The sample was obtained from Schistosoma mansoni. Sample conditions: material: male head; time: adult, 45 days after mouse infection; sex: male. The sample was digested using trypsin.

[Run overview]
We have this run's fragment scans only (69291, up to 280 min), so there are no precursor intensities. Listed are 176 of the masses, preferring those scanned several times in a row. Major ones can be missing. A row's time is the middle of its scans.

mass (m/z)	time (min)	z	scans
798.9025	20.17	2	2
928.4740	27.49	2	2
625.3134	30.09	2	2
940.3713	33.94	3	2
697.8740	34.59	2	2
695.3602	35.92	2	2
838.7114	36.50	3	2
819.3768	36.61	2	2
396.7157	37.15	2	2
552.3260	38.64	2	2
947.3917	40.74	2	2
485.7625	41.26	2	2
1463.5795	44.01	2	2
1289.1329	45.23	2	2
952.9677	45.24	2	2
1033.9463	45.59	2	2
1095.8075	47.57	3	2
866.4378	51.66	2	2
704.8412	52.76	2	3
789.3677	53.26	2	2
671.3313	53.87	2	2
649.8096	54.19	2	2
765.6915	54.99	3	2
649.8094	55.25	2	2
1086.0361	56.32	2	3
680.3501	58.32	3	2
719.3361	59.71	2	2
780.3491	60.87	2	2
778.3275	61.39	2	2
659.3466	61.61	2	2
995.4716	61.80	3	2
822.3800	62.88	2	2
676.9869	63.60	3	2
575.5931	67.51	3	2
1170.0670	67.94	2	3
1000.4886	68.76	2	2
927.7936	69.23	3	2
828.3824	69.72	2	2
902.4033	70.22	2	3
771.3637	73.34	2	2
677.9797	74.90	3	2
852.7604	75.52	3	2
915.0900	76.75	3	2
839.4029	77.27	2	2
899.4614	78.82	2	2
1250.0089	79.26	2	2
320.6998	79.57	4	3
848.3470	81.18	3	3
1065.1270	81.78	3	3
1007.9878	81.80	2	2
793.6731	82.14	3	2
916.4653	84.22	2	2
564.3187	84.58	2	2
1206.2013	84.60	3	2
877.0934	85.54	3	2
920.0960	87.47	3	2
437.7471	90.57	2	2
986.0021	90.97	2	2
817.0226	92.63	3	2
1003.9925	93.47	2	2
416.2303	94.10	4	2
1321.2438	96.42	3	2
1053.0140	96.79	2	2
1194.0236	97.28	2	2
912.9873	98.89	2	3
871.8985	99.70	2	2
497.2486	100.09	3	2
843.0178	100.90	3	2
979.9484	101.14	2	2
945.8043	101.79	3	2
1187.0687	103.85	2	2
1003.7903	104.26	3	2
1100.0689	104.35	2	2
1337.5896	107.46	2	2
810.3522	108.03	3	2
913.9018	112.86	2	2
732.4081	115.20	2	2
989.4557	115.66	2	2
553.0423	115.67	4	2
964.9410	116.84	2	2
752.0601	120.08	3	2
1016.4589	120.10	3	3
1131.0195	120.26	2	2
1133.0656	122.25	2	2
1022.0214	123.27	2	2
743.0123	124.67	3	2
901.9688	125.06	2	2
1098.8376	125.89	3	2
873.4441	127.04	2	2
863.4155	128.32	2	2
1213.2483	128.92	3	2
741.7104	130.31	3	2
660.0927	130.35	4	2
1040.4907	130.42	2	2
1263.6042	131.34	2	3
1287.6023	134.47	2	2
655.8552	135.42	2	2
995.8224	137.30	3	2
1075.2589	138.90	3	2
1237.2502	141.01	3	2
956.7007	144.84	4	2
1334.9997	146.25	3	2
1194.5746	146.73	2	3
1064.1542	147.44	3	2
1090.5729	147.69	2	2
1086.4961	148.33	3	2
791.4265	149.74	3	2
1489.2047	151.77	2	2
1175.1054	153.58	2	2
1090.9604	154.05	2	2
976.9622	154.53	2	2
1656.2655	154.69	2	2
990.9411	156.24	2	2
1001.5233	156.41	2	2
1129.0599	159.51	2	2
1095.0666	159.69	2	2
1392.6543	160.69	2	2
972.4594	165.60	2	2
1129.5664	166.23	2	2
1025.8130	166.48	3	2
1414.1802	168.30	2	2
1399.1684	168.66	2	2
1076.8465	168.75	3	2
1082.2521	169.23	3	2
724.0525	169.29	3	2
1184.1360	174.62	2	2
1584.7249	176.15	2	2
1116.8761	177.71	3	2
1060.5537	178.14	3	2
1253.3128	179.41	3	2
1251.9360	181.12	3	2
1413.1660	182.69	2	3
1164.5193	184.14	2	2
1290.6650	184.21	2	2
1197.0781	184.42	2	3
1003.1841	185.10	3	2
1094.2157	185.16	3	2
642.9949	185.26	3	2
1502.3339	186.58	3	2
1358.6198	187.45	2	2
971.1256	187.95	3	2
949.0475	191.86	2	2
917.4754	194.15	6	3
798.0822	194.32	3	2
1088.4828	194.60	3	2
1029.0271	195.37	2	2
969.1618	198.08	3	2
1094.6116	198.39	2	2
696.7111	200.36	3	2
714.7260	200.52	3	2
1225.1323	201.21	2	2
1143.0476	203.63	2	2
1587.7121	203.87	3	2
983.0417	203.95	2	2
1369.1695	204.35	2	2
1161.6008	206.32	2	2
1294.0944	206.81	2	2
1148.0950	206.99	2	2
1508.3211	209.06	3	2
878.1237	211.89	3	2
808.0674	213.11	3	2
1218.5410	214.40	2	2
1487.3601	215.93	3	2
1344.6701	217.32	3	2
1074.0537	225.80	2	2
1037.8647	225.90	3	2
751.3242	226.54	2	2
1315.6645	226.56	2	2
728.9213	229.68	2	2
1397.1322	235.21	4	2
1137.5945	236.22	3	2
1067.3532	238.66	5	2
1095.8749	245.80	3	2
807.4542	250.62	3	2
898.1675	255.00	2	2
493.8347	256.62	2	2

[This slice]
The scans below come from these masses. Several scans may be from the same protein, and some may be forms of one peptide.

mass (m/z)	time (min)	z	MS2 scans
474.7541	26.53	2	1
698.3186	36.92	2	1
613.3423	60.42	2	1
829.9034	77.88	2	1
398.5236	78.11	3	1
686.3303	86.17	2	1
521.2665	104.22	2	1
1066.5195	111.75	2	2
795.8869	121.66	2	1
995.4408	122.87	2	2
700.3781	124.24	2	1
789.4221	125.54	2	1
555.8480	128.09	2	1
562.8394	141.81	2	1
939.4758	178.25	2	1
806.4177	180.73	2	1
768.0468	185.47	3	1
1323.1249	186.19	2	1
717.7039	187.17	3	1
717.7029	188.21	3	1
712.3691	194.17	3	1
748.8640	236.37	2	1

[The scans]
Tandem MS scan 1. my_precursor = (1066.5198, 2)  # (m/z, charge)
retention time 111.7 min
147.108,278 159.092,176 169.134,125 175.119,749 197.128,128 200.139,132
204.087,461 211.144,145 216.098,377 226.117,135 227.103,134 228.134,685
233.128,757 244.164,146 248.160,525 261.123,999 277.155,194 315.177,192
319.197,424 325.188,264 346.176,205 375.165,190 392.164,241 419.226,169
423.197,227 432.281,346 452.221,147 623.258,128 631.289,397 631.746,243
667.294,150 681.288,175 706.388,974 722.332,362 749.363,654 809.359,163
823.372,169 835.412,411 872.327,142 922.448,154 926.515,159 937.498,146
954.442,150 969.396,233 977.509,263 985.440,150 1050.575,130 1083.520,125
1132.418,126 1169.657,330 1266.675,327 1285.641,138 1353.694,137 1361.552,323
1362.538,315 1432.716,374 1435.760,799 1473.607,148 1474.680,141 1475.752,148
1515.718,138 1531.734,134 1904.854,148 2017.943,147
Peak assignments: 200.139 a(2), 228.134 b(2), 248.160 y(2), 319.197 y(3), 325.188 b(3), 432.281 y(4), 1266.675 y(11), 1353.694 y(12)
Ranked matches: {"INPYMC[+57.0215]SPC[+57.0215]HVEVILATK": 0.90}
Source protein: Large ribosomal subunit protein uL22 (G4VMA5)

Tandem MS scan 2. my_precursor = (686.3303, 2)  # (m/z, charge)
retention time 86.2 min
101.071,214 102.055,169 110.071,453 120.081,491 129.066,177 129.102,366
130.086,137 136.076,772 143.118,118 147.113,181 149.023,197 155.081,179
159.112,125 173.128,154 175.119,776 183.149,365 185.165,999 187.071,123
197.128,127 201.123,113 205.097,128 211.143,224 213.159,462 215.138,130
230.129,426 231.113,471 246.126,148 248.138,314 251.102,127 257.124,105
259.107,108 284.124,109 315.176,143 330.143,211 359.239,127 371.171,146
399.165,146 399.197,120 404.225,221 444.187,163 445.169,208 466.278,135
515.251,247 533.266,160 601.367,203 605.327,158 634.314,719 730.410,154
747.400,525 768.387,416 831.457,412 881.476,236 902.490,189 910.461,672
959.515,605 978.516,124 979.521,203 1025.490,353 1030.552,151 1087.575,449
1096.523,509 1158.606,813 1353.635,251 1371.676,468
Peak assignments: 101.071 a(1), 102.055 imm(E), 120.081 imm(F), 136.076 imm(Y), 175.119 y(1), 248.138 a(2), 259.107 b(2)-NH3, 330.143 b(3)-NH3, 404.225 y(3), 444.187 b(4)-H2O, 445.169 b(4)-NH3, 515.251 y(4)-H2O, 533.266 y(4), 634.314 y(5), 747.400 y(6), 910.461 y(7), 1025.490 y(8), 1096.523 y(9)
Ranked matches: {"QFADYLTETQR": 0.99}
Source protein: Ferritin-2 heavy chain (SCM-2, P25320)
Likely also present: LVAGAGATEIELAR, 2+, precursor 685.88. Ions: 213.159 b(2), 359.239 y(3), 601.367 y(5), 730.410 y(6), 831.457 y(7), 902.490 y(8), 959.515 y(9), 1030.552 y(10), 1087.575 y(11), 1158.606 y(12)

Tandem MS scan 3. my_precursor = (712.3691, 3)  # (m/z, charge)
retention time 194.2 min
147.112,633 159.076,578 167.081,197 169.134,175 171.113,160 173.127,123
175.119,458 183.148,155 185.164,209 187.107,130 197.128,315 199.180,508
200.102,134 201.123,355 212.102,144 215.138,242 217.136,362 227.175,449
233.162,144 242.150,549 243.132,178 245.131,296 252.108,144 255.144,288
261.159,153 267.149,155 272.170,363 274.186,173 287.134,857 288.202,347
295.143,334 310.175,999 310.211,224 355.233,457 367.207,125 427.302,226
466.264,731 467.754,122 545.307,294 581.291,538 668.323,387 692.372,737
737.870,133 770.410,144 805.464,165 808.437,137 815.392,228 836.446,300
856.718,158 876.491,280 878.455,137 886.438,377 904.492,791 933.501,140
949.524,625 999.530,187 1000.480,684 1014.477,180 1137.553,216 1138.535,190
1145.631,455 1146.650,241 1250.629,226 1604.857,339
Peak assignments: 147.112 y(1), 159.076 b(2), 287.134 b(3), 310.175 y(2), 355.233 int(LLQ), 466.264 y(4), 581.291 y(5), 668.323 y(6), 737.870 y(13)-NH3++, 815.392 y(7), 1000.480 y(9)
Ranked matches: {"SAQMLLQLLHNAFSN[+0.9840]GVYK": 0.99}
Source protein: Large ribosomal subunit protein uL22 (G4VMA5)

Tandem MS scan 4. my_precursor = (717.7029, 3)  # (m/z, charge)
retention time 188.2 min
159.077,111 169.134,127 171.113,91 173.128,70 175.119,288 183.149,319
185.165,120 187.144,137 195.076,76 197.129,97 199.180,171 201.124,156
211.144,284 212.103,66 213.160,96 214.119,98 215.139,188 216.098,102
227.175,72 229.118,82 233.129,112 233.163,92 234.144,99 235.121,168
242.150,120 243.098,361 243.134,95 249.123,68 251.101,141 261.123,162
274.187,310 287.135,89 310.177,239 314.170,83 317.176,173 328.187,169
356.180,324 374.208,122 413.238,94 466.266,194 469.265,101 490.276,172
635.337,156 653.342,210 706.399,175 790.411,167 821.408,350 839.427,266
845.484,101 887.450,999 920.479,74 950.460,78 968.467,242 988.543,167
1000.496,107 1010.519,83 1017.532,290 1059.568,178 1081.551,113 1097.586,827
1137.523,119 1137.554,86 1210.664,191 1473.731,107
Peak assignments: 175.119 y(1), 214.119 b(3), 274.187 y(2), 706.399 y(6), 821.408 y(7), 920.479 y(8), 1000.496 y(9)-NH3, 1010.519 y(18)-NH3++, 1017.532 y(9)
Ranked matches: {"GGVMSQYLANLPVDGFIDVR": 0.90}
Source protein: NADH-cytochrome b5 reductase (G4LXR9)

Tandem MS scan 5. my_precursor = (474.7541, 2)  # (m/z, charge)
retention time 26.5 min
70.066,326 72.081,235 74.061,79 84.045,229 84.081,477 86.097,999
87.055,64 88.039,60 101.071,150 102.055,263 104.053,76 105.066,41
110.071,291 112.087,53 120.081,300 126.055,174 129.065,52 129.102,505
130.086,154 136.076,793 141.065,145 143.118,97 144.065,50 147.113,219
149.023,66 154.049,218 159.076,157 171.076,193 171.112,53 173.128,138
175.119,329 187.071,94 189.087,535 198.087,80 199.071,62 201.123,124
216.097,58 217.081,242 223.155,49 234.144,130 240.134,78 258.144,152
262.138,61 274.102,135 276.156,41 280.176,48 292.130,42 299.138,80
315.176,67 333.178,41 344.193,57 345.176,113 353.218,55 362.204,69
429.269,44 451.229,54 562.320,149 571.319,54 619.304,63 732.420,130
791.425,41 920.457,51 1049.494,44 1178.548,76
Peak assignments: 84.045 imm(E-H2O), 84.081 imm(K-NH3), 86.097 imm(L/I), 101.071 imm(Q), 102.055 imm(E), 129.102 y(1)-H2O, 130.086 y(1)-NH3, 147.113 y(1), 189.087 a(2), 199.071 b(2)-H2O, 217.081 b(2), 234.144 y(2), 240.134 int(GLS-H2O), 258.144 int(GLS), 274.102 b(3), 344.193 y(3)-H2O, 345.176 y(3)-NH3, 362.204 y(3), 562.320 y(5), 732.420 y(7)
Ranked matches: {"SEGLSLQSK": 0.99}
Source protein: Putative snare protein ykt6 (G4VBI3)

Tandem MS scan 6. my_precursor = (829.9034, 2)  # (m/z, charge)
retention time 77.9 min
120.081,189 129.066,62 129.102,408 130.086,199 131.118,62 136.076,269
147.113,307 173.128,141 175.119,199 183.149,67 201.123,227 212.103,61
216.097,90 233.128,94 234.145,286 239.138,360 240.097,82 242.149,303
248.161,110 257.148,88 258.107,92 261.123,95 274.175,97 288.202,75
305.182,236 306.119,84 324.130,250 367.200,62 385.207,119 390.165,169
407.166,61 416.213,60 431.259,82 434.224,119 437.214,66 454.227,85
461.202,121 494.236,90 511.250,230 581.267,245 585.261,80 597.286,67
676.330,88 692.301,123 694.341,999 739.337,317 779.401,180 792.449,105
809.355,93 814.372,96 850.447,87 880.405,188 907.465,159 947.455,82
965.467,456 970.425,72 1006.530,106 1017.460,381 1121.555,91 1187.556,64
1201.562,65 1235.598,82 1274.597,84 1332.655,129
Peak assignments: 129.102 y(1)-H2O, 130.086 y(1)-NH3, 136.076 imm(Y), 147.113 y(1), 216.097 int(QS), 233.128 int(PY-CO), 234.145 y(2), 239.138 b(2)-H2O, 242.149 int(LQ), 257.148 b(2), 261.123 int(PY), 305.182 y(3), 324.130 int(HAD), 367.200 b(3)-H2O, 385.207 b(3), 390.165 int(PYE), 416.213 y(4)-H2O, 434.224 y(4), 437.214 int(IHAD), 454.227 b(4)-H2O, 461.202 int(PYEA), 511.250 b(5)-H2O, 597.286 y(5), 676.330 y(6)-H2O, 694.341 y(6), 779.401 b(7), 809.355 y(7), 850.447 b(8), 880.405 y(8), 947.455 b(9)-H2O, 965.467 b(9), 1017.460 y(9), 1187.556 y(11), 1274.597 y(12)
Ranked matches: {"[+42.0106]-TLQSGIHADPYEASK": 0.99}
Source protein: Twinfilin (A0A5K4F4J4)

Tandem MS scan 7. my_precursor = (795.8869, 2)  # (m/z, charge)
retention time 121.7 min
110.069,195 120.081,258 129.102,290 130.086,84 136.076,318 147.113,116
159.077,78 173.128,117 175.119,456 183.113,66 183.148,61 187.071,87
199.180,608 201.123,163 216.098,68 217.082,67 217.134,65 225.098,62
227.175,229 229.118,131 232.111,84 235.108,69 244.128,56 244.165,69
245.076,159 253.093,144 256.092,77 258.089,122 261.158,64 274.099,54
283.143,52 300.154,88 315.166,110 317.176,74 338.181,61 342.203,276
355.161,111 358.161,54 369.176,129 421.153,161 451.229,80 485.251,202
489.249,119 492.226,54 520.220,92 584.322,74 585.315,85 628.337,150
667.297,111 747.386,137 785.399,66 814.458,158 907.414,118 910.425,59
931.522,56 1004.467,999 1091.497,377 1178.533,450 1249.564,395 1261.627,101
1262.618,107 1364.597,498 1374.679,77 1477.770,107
Peak assignments: 120.081 imm(F), 136.076 imm(Y), 159.077 int(AS), 175.119 y(1), 187.071 int(DA), 199.180 a(2), 201.123 int(LD-CO), 227.175 b(2), 229.118 int(LD), 258.089 int(PC[+57.0215]), 300.154 int(LDA), 338.181 y(2), 342.203 b(3), 421.153 int(PC[+57.0215]Y), 485.251 y(3), 520.220 int(PC[+57.0215]YV), 584.322 y(4), 747.386 y(5), 907.414 y(6), 1004.467 y(7), 1091.497 y(8), 1178.533 y(9), 1249.564 y(10), 1364.597 y(11)
Ranked matches: {"LLDASSPC[+57.0215]YVFYR": 0.99}
Source protein: Twinfilin (A0A5K4F4J4)

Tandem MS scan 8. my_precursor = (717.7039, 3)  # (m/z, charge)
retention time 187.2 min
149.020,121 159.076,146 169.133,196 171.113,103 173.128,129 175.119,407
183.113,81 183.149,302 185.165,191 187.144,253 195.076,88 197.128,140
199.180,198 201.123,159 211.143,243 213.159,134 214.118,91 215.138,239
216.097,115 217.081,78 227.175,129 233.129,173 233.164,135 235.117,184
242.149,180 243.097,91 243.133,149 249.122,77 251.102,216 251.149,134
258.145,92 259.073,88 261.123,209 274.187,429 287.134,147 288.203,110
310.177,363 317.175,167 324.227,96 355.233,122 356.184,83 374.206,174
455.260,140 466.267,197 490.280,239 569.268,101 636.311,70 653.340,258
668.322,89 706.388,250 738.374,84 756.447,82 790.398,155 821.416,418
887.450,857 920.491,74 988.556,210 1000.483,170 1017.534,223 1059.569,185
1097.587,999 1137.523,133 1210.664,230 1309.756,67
The same precursor as scan 4. The peaks in common include scan 4's b(3), y(1), y(2), y(6), y(7) and y(9).
Peak assignments: 175.119 y(1), 214.118 b(3), 274.187 y(2), 706.388 y(6), 821.416 y(7), 1017.534 y(9)
Ranked matches: {"GGVMSQYLANLPVDGFIDVR": 0.90}
Source protein: NADH-cytochrome b5 reductase (G4LXR9)

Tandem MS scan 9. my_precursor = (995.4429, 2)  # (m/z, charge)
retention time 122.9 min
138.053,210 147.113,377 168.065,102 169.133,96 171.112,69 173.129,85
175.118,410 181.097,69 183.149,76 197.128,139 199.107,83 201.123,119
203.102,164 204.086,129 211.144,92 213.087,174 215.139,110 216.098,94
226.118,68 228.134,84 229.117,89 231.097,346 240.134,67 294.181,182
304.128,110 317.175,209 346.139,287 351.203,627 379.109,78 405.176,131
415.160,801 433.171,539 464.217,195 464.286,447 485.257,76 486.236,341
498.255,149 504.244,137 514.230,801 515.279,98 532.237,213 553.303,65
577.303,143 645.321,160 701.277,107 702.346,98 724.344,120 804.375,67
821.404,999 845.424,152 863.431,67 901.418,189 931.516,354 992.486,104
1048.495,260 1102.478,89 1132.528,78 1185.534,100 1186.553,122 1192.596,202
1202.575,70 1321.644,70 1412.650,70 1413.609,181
Peak assignments: 147.113 y(1), 203.102 a(2), 213.087 b(2)-H2O, 231.097 b(2), 464.217 y(4), 577.303 y(5), 845.424 y(8)-H2O, 863.431 y(8), 1132.528 y(11)-CH4SO
Ranked matches: {"TEFSSLEDAM[+15.9949]NTALGMEK": 0.80, "FGWDYEGSQVPPEWHR": 0.10}
Source protein: Ferritin-2 heavy chain (SCM-2, P25320), if the peptide is right

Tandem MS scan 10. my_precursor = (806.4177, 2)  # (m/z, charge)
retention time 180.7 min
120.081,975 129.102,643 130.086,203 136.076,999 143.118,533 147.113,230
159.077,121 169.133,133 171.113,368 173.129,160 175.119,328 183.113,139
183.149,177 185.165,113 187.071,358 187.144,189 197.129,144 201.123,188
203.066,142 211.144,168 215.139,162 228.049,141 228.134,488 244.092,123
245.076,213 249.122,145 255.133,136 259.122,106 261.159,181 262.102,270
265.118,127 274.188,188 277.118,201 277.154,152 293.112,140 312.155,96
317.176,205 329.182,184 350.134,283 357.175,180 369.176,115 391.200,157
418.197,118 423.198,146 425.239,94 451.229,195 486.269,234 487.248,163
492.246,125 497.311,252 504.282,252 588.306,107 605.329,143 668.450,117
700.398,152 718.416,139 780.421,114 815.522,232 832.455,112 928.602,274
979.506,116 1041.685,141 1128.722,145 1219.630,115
Peak assignments: 120.081 imm(F), 136.076 imm(Y), 143.118 a(2), 171.113 b(2), 228.134 b(3), 244.092 y(2)-H2O, 245.076 y(2)-NH3, 262.102 y(2), 329.182 a(4), 350.134 int(GEY), 357.175 b(4), 504.282 int(LFDK), 979.506 y(8), 1219.630 b(11)-H2O
Ranked matches: {"GLGEYLFDKLTLNE": 0.90}
Source protein: Ferritin-2 heavy chain (SCM-2, P25320)

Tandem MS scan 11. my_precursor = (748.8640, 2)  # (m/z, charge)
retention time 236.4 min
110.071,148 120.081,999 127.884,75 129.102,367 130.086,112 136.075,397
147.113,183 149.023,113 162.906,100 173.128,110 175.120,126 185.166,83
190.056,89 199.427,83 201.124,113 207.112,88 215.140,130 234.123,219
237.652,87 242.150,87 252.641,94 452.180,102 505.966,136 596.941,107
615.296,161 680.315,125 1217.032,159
Peak assignments: none made
Ranked matches: no reliable match

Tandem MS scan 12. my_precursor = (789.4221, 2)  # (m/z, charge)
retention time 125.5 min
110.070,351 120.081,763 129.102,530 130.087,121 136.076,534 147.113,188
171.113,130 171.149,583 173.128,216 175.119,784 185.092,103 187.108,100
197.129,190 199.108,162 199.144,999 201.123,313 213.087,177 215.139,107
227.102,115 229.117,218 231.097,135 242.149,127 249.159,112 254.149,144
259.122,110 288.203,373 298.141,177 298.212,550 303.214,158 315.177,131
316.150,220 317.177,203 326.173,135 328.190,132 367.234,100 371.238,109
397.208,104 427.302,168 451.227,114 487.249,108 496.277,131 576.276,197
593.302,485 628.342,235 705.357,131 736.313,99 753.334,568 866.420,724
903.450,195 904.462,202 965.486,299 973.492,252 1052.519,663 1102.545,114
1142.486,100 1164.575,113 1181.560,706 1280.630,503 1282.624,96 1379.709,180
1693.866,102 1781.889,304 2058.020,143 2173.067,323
Peak assignments: 120.081 imm(F), 171.149 a(2), 175.119 y(1), 185.092 int(PS), 187.108 int(SV), 199.144 b(2), 201.123 int(VE-CO), 229.117 int(VE), 298.141 int(VES-H2O), 298.212 b(3), 316.150 int(VES), 576.276 y(5)-NH3, 593.302 y(5), 736.313 y(6)-NH3, 753.334 y(6), 866.420 y(7), 965.486 y(8), 1052.519 y(9), 1181.560 y(10), 1280.630 y(11), 1379.709 y(12)
Ranked matches: {"VVVVESVLC[+57.0215]PSSFR": 0.99}
Source protein: Actin-related protein 10, arp10 (G4V8Q5)

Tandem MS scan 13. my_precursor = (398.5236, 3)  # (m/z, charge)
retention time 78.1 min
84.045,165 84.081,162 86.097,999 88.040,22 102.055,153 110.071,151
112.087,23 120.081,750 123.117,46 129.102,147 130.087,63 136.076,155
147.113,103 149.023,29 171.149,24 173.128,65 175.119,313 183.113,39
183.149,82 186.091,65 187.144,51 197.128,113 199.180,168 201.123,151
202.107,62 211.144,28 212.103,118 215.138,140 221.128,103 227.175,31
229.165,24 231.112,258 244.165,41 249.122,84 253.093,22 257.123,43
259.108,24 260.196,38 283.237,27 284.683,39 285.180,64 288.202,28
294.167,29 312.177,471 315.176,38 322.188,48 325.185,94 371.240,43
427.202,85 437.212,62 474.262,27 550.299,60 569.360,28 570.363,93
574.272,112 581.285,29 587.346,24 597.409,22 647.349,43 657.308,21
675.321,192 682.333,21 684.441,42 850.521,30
Peak assignments: 84.045 imm(E-H2O), 86.097 imm(L/I), 88.040 imm(D), 102.055 a(1), 110.071 imm(H), 112.087 imm(R-NH3), 120.081 imm(F), 175.119 y(1), 187.144 int(IT-CO), 197.128 int(IT-H2O), 215.138 int(IT), 249.122 a(2), 253.093 int(DH), 259.108 b(2)-H2O, 294.167 y(2)-H2O, 312.177 y(2), 427.202 y(3), 574.272 y(4), 657.308 y(5)-H2O, 675.321 y(5)
Ranked matches: {"EFEITFDHR": 0.99}
Source protein: Twinfilin (A0A5K4F4J4)

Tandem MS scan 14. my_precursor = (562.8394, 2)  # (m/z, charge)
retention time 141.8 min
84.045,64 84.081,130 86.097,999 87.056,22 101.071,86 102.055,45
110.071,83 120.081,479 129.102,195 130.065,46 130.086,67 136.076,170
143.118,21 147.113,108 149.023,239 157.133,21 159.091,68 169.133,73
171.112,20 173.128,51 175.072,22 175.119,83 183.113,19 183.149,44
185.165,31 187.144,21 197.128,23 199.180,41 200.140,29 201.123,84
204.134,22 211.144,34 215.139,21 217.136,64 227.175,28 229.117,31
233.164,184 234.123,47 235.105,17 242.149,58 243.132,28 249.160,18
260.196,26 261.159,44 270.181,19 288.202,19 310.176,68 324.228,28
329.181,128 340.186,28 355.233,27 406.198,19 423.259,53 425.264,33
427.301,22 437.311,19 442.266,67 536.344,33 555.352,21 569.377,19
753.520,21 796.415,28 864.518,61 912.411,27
Peak assignments: 84.045 imm(Q-NH3), 84.081 imm(K-NH3), 86.097 imm(L/I), 101.071 imm(Q), 120.081 imm(F), 129.102 y(1)-H2O, 130.086 y(1)-NH3, 136.076 imm(Y), 147.113 y(1), 173.128 int(SL-CO), 183.113 int(SL-H2O), 199.180 int(IL-CO), 201.123 int(SL), 227.175 int(IL), 233.164 a(2), 242.149 int(LQ), 261.159 b(2), 310.176 y(2), 329.181 int(SLQ), 355.233 int(LQI), 423.259 y(3), 442.266 int(SLQI), 536.344 y(4), 864.518 y(7)
Ranked matches: {"LFSLQILYK": 0.99}
Source protein: Putative snare protein ykt6 (G4VBI3)

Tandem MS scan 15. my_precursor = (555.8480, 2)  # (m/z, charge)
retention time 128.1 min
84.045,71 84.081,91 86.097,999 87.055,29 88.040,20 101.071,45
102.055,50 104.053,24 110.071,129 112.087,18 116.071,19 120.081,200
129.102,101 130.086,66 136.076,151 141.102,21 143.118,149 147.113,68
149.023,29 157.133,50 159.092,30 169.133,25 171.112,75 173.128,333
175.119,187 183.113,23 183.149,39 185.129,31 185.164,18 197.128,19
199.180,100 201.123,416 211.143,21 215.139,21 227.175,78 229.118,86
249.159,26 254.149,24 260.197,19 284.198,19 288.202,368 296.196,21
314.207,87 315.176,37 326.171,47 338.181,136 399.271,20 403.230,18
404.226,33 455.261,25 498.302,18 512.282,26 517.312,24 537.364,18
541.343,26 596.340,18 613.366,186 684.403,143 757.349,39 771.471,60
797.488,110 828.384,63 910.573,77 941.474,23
Peak assignments: 86.097 imm(L/I), 88.040 imm(D), 112.087 imm(R-NH3), 157.133 int(LA-CO), 173.128 a(2), 175.119 y(1), 183.113 b(2)-H2O, 183.149 int(PI-CO), 185.129 int(LA), 199.180 int(IL-CO), 201.123 b(2), 211.143 int(PI), 227.175 int(IL), 229.118 int(ID), 288.202 y(2), 296.196 b(3)-H2O, 314.207 b(3), 326.171 int(PID), 403.230 y(3), 498.302 y(4)-H2O, 596.340 y(5)-NH3, 613.366 y(5), 684.403 y(6), 797.488 y(7), 910.573 y(8)
Ranked matches: {"SILLAPIDIR": 0.99}
Source protein: Actin-related protein 10, arp10 (G4V8Q5)

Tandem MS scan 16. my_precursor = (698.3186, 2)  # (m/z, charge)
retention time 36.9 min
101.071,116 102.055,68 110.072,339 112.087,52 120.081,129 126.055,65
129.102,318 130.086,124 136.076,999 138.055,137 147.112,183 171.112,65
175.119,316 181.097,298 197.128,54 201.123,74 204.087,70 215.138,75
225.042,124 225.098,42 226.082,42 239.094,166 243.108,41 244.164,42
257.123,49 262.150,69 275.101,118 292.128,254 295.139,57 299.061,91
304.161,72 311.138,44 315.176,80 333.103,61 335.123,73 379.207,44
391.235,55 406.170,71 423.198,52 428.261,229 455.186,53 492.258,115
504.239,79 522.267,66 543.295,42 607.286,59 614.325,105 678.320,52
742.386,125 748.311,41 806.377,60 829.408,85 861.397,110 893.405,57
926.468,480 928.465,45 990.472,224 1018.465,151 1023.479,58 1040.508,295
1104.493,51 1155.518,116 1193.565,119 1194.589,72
Peak assignments: 101.071 imm(Q), 112.087 imm(R-NH3), 136.076 imm(Y), 175.119 y(1), 275.101 b(2)-NH3, 292.128 b(2), 406.170 b(3), 428.261 y(4)-CH4SO, 492.258 y(4), 607.286 y(5), 614.325 y(6)-CH4SO, 678.320 y(6), 742.386 y(7)-CH4SO, 806.377 y(7), 829.408 y(8)-CH4SO, 893.405 y(8), 926.468 y(9)-CH4SO, 990.472 y(9), 1040.508 y(10)-CH4SO, 1104.493 y(10)
Ranked matches: {"YQNPSQADGLM[+15.9949]R": 0.99}
Source protein: Putative snare protein ykt6 (G4VBI3)

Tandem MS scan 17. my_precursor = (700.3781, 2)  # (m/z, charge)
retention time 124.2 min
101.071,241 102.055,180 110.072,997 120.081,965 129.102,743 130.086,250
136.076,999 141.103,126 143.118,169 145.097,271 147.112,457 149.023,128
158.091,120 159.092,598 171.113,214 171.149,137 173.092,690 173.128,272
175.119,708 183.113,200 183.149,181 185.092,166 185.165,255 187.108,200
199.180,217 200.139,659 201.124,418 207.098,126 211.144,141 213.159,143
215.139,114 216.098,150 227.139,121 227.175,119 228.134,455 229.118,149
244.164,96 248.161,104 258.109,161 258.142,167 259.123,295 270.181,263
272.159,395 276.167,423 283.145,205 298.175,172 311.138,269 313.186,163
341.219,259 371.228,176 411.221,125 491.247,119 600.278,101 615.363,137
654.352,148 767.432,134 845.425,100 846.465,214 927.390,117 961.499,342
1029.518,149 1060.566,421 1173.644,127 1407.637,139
Peak assignments: 120.081 imm(F), 129.102 y(1)-H2O, 130.086 y(1)-NH3, 136.076 imm(Y), 145.097 a(2), 147.112 y(1), 173.092 b(2), 244.164 a(3), 248.161 y(2), 270.181 int(AVV), 272.159 b(3), 371.228 b(4), 411.221 y(3), 654.352 y(6), 767.432 y(7), 1029.518 y(9)
Ranked matches: {"TAVVFDIGSVYTK": 0.99}
Source protein: Actin-related protein 10, arp10 (G4V8Q5)

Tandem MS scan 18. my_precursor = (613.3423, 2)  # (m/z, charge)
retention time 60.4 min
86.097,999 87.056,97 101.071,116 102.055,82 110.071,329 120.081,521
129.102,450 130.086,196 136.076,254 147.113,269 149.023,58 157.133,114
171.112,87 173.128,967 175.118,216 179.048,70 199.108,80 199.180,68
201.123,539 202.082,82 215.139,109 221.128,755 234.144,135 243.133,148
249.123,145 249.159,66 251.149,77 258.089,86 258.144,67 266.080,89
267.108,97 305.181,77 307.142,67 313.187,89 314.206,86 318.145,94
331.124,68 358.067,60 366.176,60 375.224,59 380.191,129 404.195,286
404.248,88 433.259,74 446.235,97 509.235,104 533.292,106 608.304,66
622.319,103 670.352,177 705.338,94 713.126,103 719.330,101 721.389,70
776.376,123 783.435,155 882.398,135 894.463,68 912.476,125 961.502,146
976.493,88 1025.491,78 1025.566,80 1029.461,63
Peak assignments: 86.097 imm(L/I), 102.055 imm(E), 110.071 imm(H), 129.102 y(1)-H2O, 130.086 y(1)-NH3, 147.113 y(1), 171.112 int(VA), 173.128 a(2), 201.123 b(2), 215.139 int(LE-CO), 234.144 y(2), 243.133 int(LE), 251.149 int(LH), 258.144 y(5)-H2O++, 267.108 int(HE), 305.181 y(3), 314.206 b(3), 366.176 int(HEV), 380.191 int(ELH), 404.248 y(4), 509.235 int(ELHE), 533.292 y(5), 670.352 y(6), 783.435 y(7), 894.463 y(8)-H2O, 912.476 y(8), 1025.566 y(9)
Ranked matches: {"SLLELHEVASK": 0.99}
Source protein: Ferritin-2 heavy chain (SCM-2, P25320)
Likely also present: TFSLASNEVEK, 2+, precursor 612.81. Ions: 249.123 b(2), 375.224 y(3), 705.338 y(6), 776.376 y(7), 976.493 y(9)

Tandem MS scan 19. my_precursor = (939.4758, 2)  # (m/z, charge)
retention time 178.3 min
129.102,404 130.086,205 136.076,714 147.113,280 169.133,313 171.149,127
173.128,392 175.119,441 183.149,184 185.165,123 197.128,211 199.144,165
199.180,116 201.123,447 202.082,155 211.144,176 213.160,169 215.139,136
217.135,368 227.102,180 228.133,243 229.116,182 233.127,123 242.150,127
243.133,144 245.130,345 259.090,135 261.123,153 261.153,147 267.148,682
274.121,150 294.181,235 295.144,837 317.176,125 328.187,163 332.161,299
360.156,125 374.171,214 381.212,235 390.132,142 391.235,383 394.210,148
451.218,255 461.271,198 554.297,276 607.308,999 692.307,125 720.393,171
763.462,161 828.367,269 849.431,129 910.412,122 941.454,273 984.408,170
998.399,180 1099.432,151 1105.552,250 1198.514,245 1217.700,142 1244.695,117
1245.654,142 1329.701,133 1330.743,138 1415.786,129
Peak assignments: 129.102 y(1)-H2O, 130.086 y(1)-NH3, 147.113 y(1), 217.135 a(2), 245.130 b(2), 374.171 b(3), 381.212 y(3), 390.132 int(MEE), 607.308 y(5), 720.393 y(6), 849.431 y(7), 1245.654 y(11)-NH3
Ranked matches: {"LMEELNSLVELPEFSK": 0.90}
Source protein: Actin-related protein 10, arp10 (G4V8Q5)
Likely also present: FFVLNSDIIC[+57.0215]NYPFK, 2+, precursor 938.97. Ions: 294.181 y(2), 295.144 b(2), 391.235 y(3), 394.210 b(3), 554.297 y(4), 828.367 y(6), 941.454 y(7)

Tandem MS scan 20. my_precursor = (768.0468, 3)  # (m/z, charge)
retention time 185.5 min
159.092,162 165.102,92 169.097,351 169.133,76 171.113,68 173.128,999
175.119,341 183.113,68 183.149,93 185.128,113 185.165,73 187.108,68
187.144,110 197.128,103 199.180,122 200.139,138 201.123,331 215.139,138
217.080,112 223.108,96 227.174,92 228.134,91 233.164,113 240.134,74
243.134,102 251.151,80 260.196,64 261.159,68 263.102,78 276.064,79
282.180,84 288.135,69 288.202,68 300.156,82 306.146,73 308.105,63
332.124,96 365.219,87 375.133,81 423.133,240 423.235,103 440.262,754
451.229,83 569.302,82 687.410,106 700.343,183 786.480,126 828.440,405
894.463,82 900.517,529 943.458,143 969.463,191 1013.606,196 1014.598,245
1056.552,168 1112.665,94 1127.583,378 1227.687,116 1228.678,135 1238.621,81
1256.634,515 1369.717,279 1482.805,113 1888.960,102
Peak assignments: none made
Ranked matches: not identified

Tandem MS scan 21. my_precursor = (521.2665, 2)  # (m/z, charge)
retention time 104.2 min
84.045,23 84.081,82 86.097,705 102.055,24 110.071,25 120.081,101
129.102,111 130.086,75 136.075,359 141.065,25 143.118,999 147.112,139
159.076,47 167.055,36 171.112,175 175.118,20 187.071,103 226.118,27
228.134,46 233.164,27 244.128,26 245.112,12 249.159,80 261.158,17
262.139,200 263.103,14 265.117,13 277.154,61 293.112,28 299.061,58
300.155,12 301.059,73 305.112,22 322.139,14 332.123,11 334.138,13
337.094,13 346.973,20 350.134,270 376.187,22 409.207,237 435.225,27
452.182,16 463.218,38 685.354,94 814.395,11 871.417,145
Relative to scan 10, this peptide measures about 570.30 Da lighter. Recurring here: that scan's b(2) and b(3). Shifted by that mass: scan 10's y(8) to 409.207 (y(3) here).
Peak assignments: 84.045 imm(E-H2O), 84.081 imm(K-NH3), 86.097 imm(L/I), 102.055 imm(E), 120.081 imm(F), 129.102 y(1)-H2O, 130.086 y(1)-NH3, 136.075 imm(Y), 143.118 a(2), 147.112 y(1), 159.076 int(GE-CO), 171.112 b(2), 187.071 int(GE), 228.134 b(3), 233.164 int(LF-CO), 244.128 y(2)-H2O, 245.112 y(2)-NH3, 249.159 int(YL-CO), 261.158 int(LF), 262.139 y(2), 263.103 int(FD), 265.117 int(EY-CO), 277.154 int(YL), 293.112 int(EY), 300.155 int(LGE), 332.123 int(GEY-H2O), 350.134 int(GEY), 376.187 int(LFD), 409.207 y(3), 463.218 int(LGEY), 685.354 y(5), 814.395 y(6), 871.417 y(7)
Ranked matches: {"GLGEYLFDK": 0.99}
Source protein: Ferritin-2 heavy chain (SCM-2, P25320)

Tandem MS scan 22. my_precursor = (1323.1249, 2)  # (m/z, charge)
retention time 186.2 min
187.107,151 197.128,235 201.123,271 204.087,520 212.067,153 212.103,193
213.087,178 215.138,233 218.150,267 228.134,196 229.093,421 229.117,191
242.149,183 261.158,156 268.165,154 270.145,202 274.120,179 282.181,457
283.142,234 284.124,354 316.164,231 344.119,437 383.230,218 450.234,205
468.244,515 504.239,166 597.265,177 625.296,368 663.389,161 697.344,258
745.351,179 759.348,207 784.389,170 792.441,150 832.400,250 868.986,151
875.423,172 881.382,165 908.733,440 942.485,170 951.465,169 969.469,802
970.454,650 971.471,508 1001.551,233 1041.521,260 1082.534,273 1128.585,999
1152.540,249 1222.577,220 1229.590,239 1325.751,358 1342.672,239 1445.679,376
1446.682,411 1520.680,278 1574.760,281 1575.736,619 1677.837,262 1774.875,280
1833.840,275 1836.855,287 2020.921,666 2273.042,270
Peak assignments: 212.067 b(2)-NH3, 229.093 b(2), 282.181 int(PAL), 284.124 int(DPA), 344.119 b(3), 468.244 int(PALAD), 625.296 b(6), 832.400 y(7), 951.465 y(8)-H2O, 969.469 y(8), 1082.534 y(9), 1445.679 y(12), 1446.682 y(12) isotope, 1574.760 y(13), 2020.921 y(17)
Ranked matches: {"NNDPALADFIESEFLHEQEDAIK": 0.90}
Source protein: Ferritin-2 heavy chain (SCM-2, P25320)

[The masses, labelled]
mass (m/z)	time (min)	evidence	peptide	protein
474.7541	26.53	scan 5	SEGLSLQSK	Putative snare protein ykt6 (G4VBI3)
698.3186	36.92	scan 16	YQNPSQADGLM[+15.9949]R	Putative snare protein ykt6 (G4VBI3)
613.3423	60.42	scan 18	SLLELHEVASK	SCM-2
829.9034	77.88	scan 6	[+42.0106]-TLQSGIHADPYEASK	Twinfilin (A0A5K4F4J4)
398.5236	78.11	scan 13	EFEITFDHR	Twinfilin (A0A5K4F4J4)
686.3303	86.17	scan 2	QFADYLTETQR	SCM-2
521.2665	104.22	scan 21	GLGEYLFDK	SCM-2
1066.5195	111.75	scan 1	INPYMC[+57.0215]SPC[+57.0215]HVEVILATK	Large ribosomal subunit protein uL22 (G4VMA5)
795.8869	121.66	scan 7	LLDASSPC[+57.0215]YVFYR	Twinfilin (A0A5K4F4J4)
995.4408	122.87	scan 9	TEFSSLEDAM[+15.9949]NTALGMEK (uncertain)	SCM-2, if the peptide is right
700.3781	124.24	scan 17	TAVVFDIGSVYTK	Actin-related protein 10, arp10 (G4V8Q5)
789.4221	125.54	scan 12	VVVVESVLC[+57.0215]PSSFR	Actin-related protein 10, arp10 (G4V8Q5)
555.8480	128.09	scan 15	SILLAPIDIR	Actin-related protein 10, arp10 (G4V8Q5)
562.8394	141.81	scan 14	LFSLQILYK	Putative snare protein ykt6 (G4VBI3)
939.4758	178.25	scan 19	LMEELNSLVELPEFSK	Actin-related protein 10, arp10 (G4V8Q5)
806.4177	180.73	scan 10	GLGEYLFDKLTLNE	SCM-2
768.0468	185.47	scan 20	not assigned	-
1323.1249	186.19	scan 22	NNDPALADFIESEFLHEQEDAIK	SCM-2
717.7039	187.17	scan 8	GGVMSQYLANLPVDGFIDVR	NADH-cytochrome b5 reductase (G4LXR9)
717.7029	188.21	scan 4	GGVMSQYLANLPVDGFIDVR	NADH-cytochrome b5 reductase (G4LXR9)
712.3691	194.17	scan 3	SAQMLLQLLHNAFSN[+0.9840]GVYK	Large ribosomal subunit protein uL22 (G4VMA5)
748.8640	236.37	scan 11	not assigned	-

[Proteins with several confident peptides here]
- Scans 1 and 3: 2 peptides of Large ribosomal subunit protein uL22 (G4VMA5). These scans cover residues 89-107 and 141-158 of its 193 residues.
- Scans 2, 10, 18, 21 and 22: 5 peptides of Ferritin-2 heavy chain (SCM-2, P25320). These scans cover residues 111-155 and 159-172 of its 172 residues. Scan 9 may belong here too.
- Scans 5, 14 and 16: 3 peptides of Putative snare protein ykt6 (G4VBI3). These scans cover residues 3-11, 130-141 and 174-182 of its 198 residues.
- Scans 6, 7 and 13: 3 peptides of Twinfilin (A0A5K4F4J4). These scans cover residues 2-16, 60-72 and 285-293 of its 303 residues.
- Scans 12, 15, 17 and 19: 4 peptides of Actin-related protein 10, arp10 (G4V8Q5). These scans cover residues 13-25, 86-99, 289-298 and 321-336 of its 408 residues.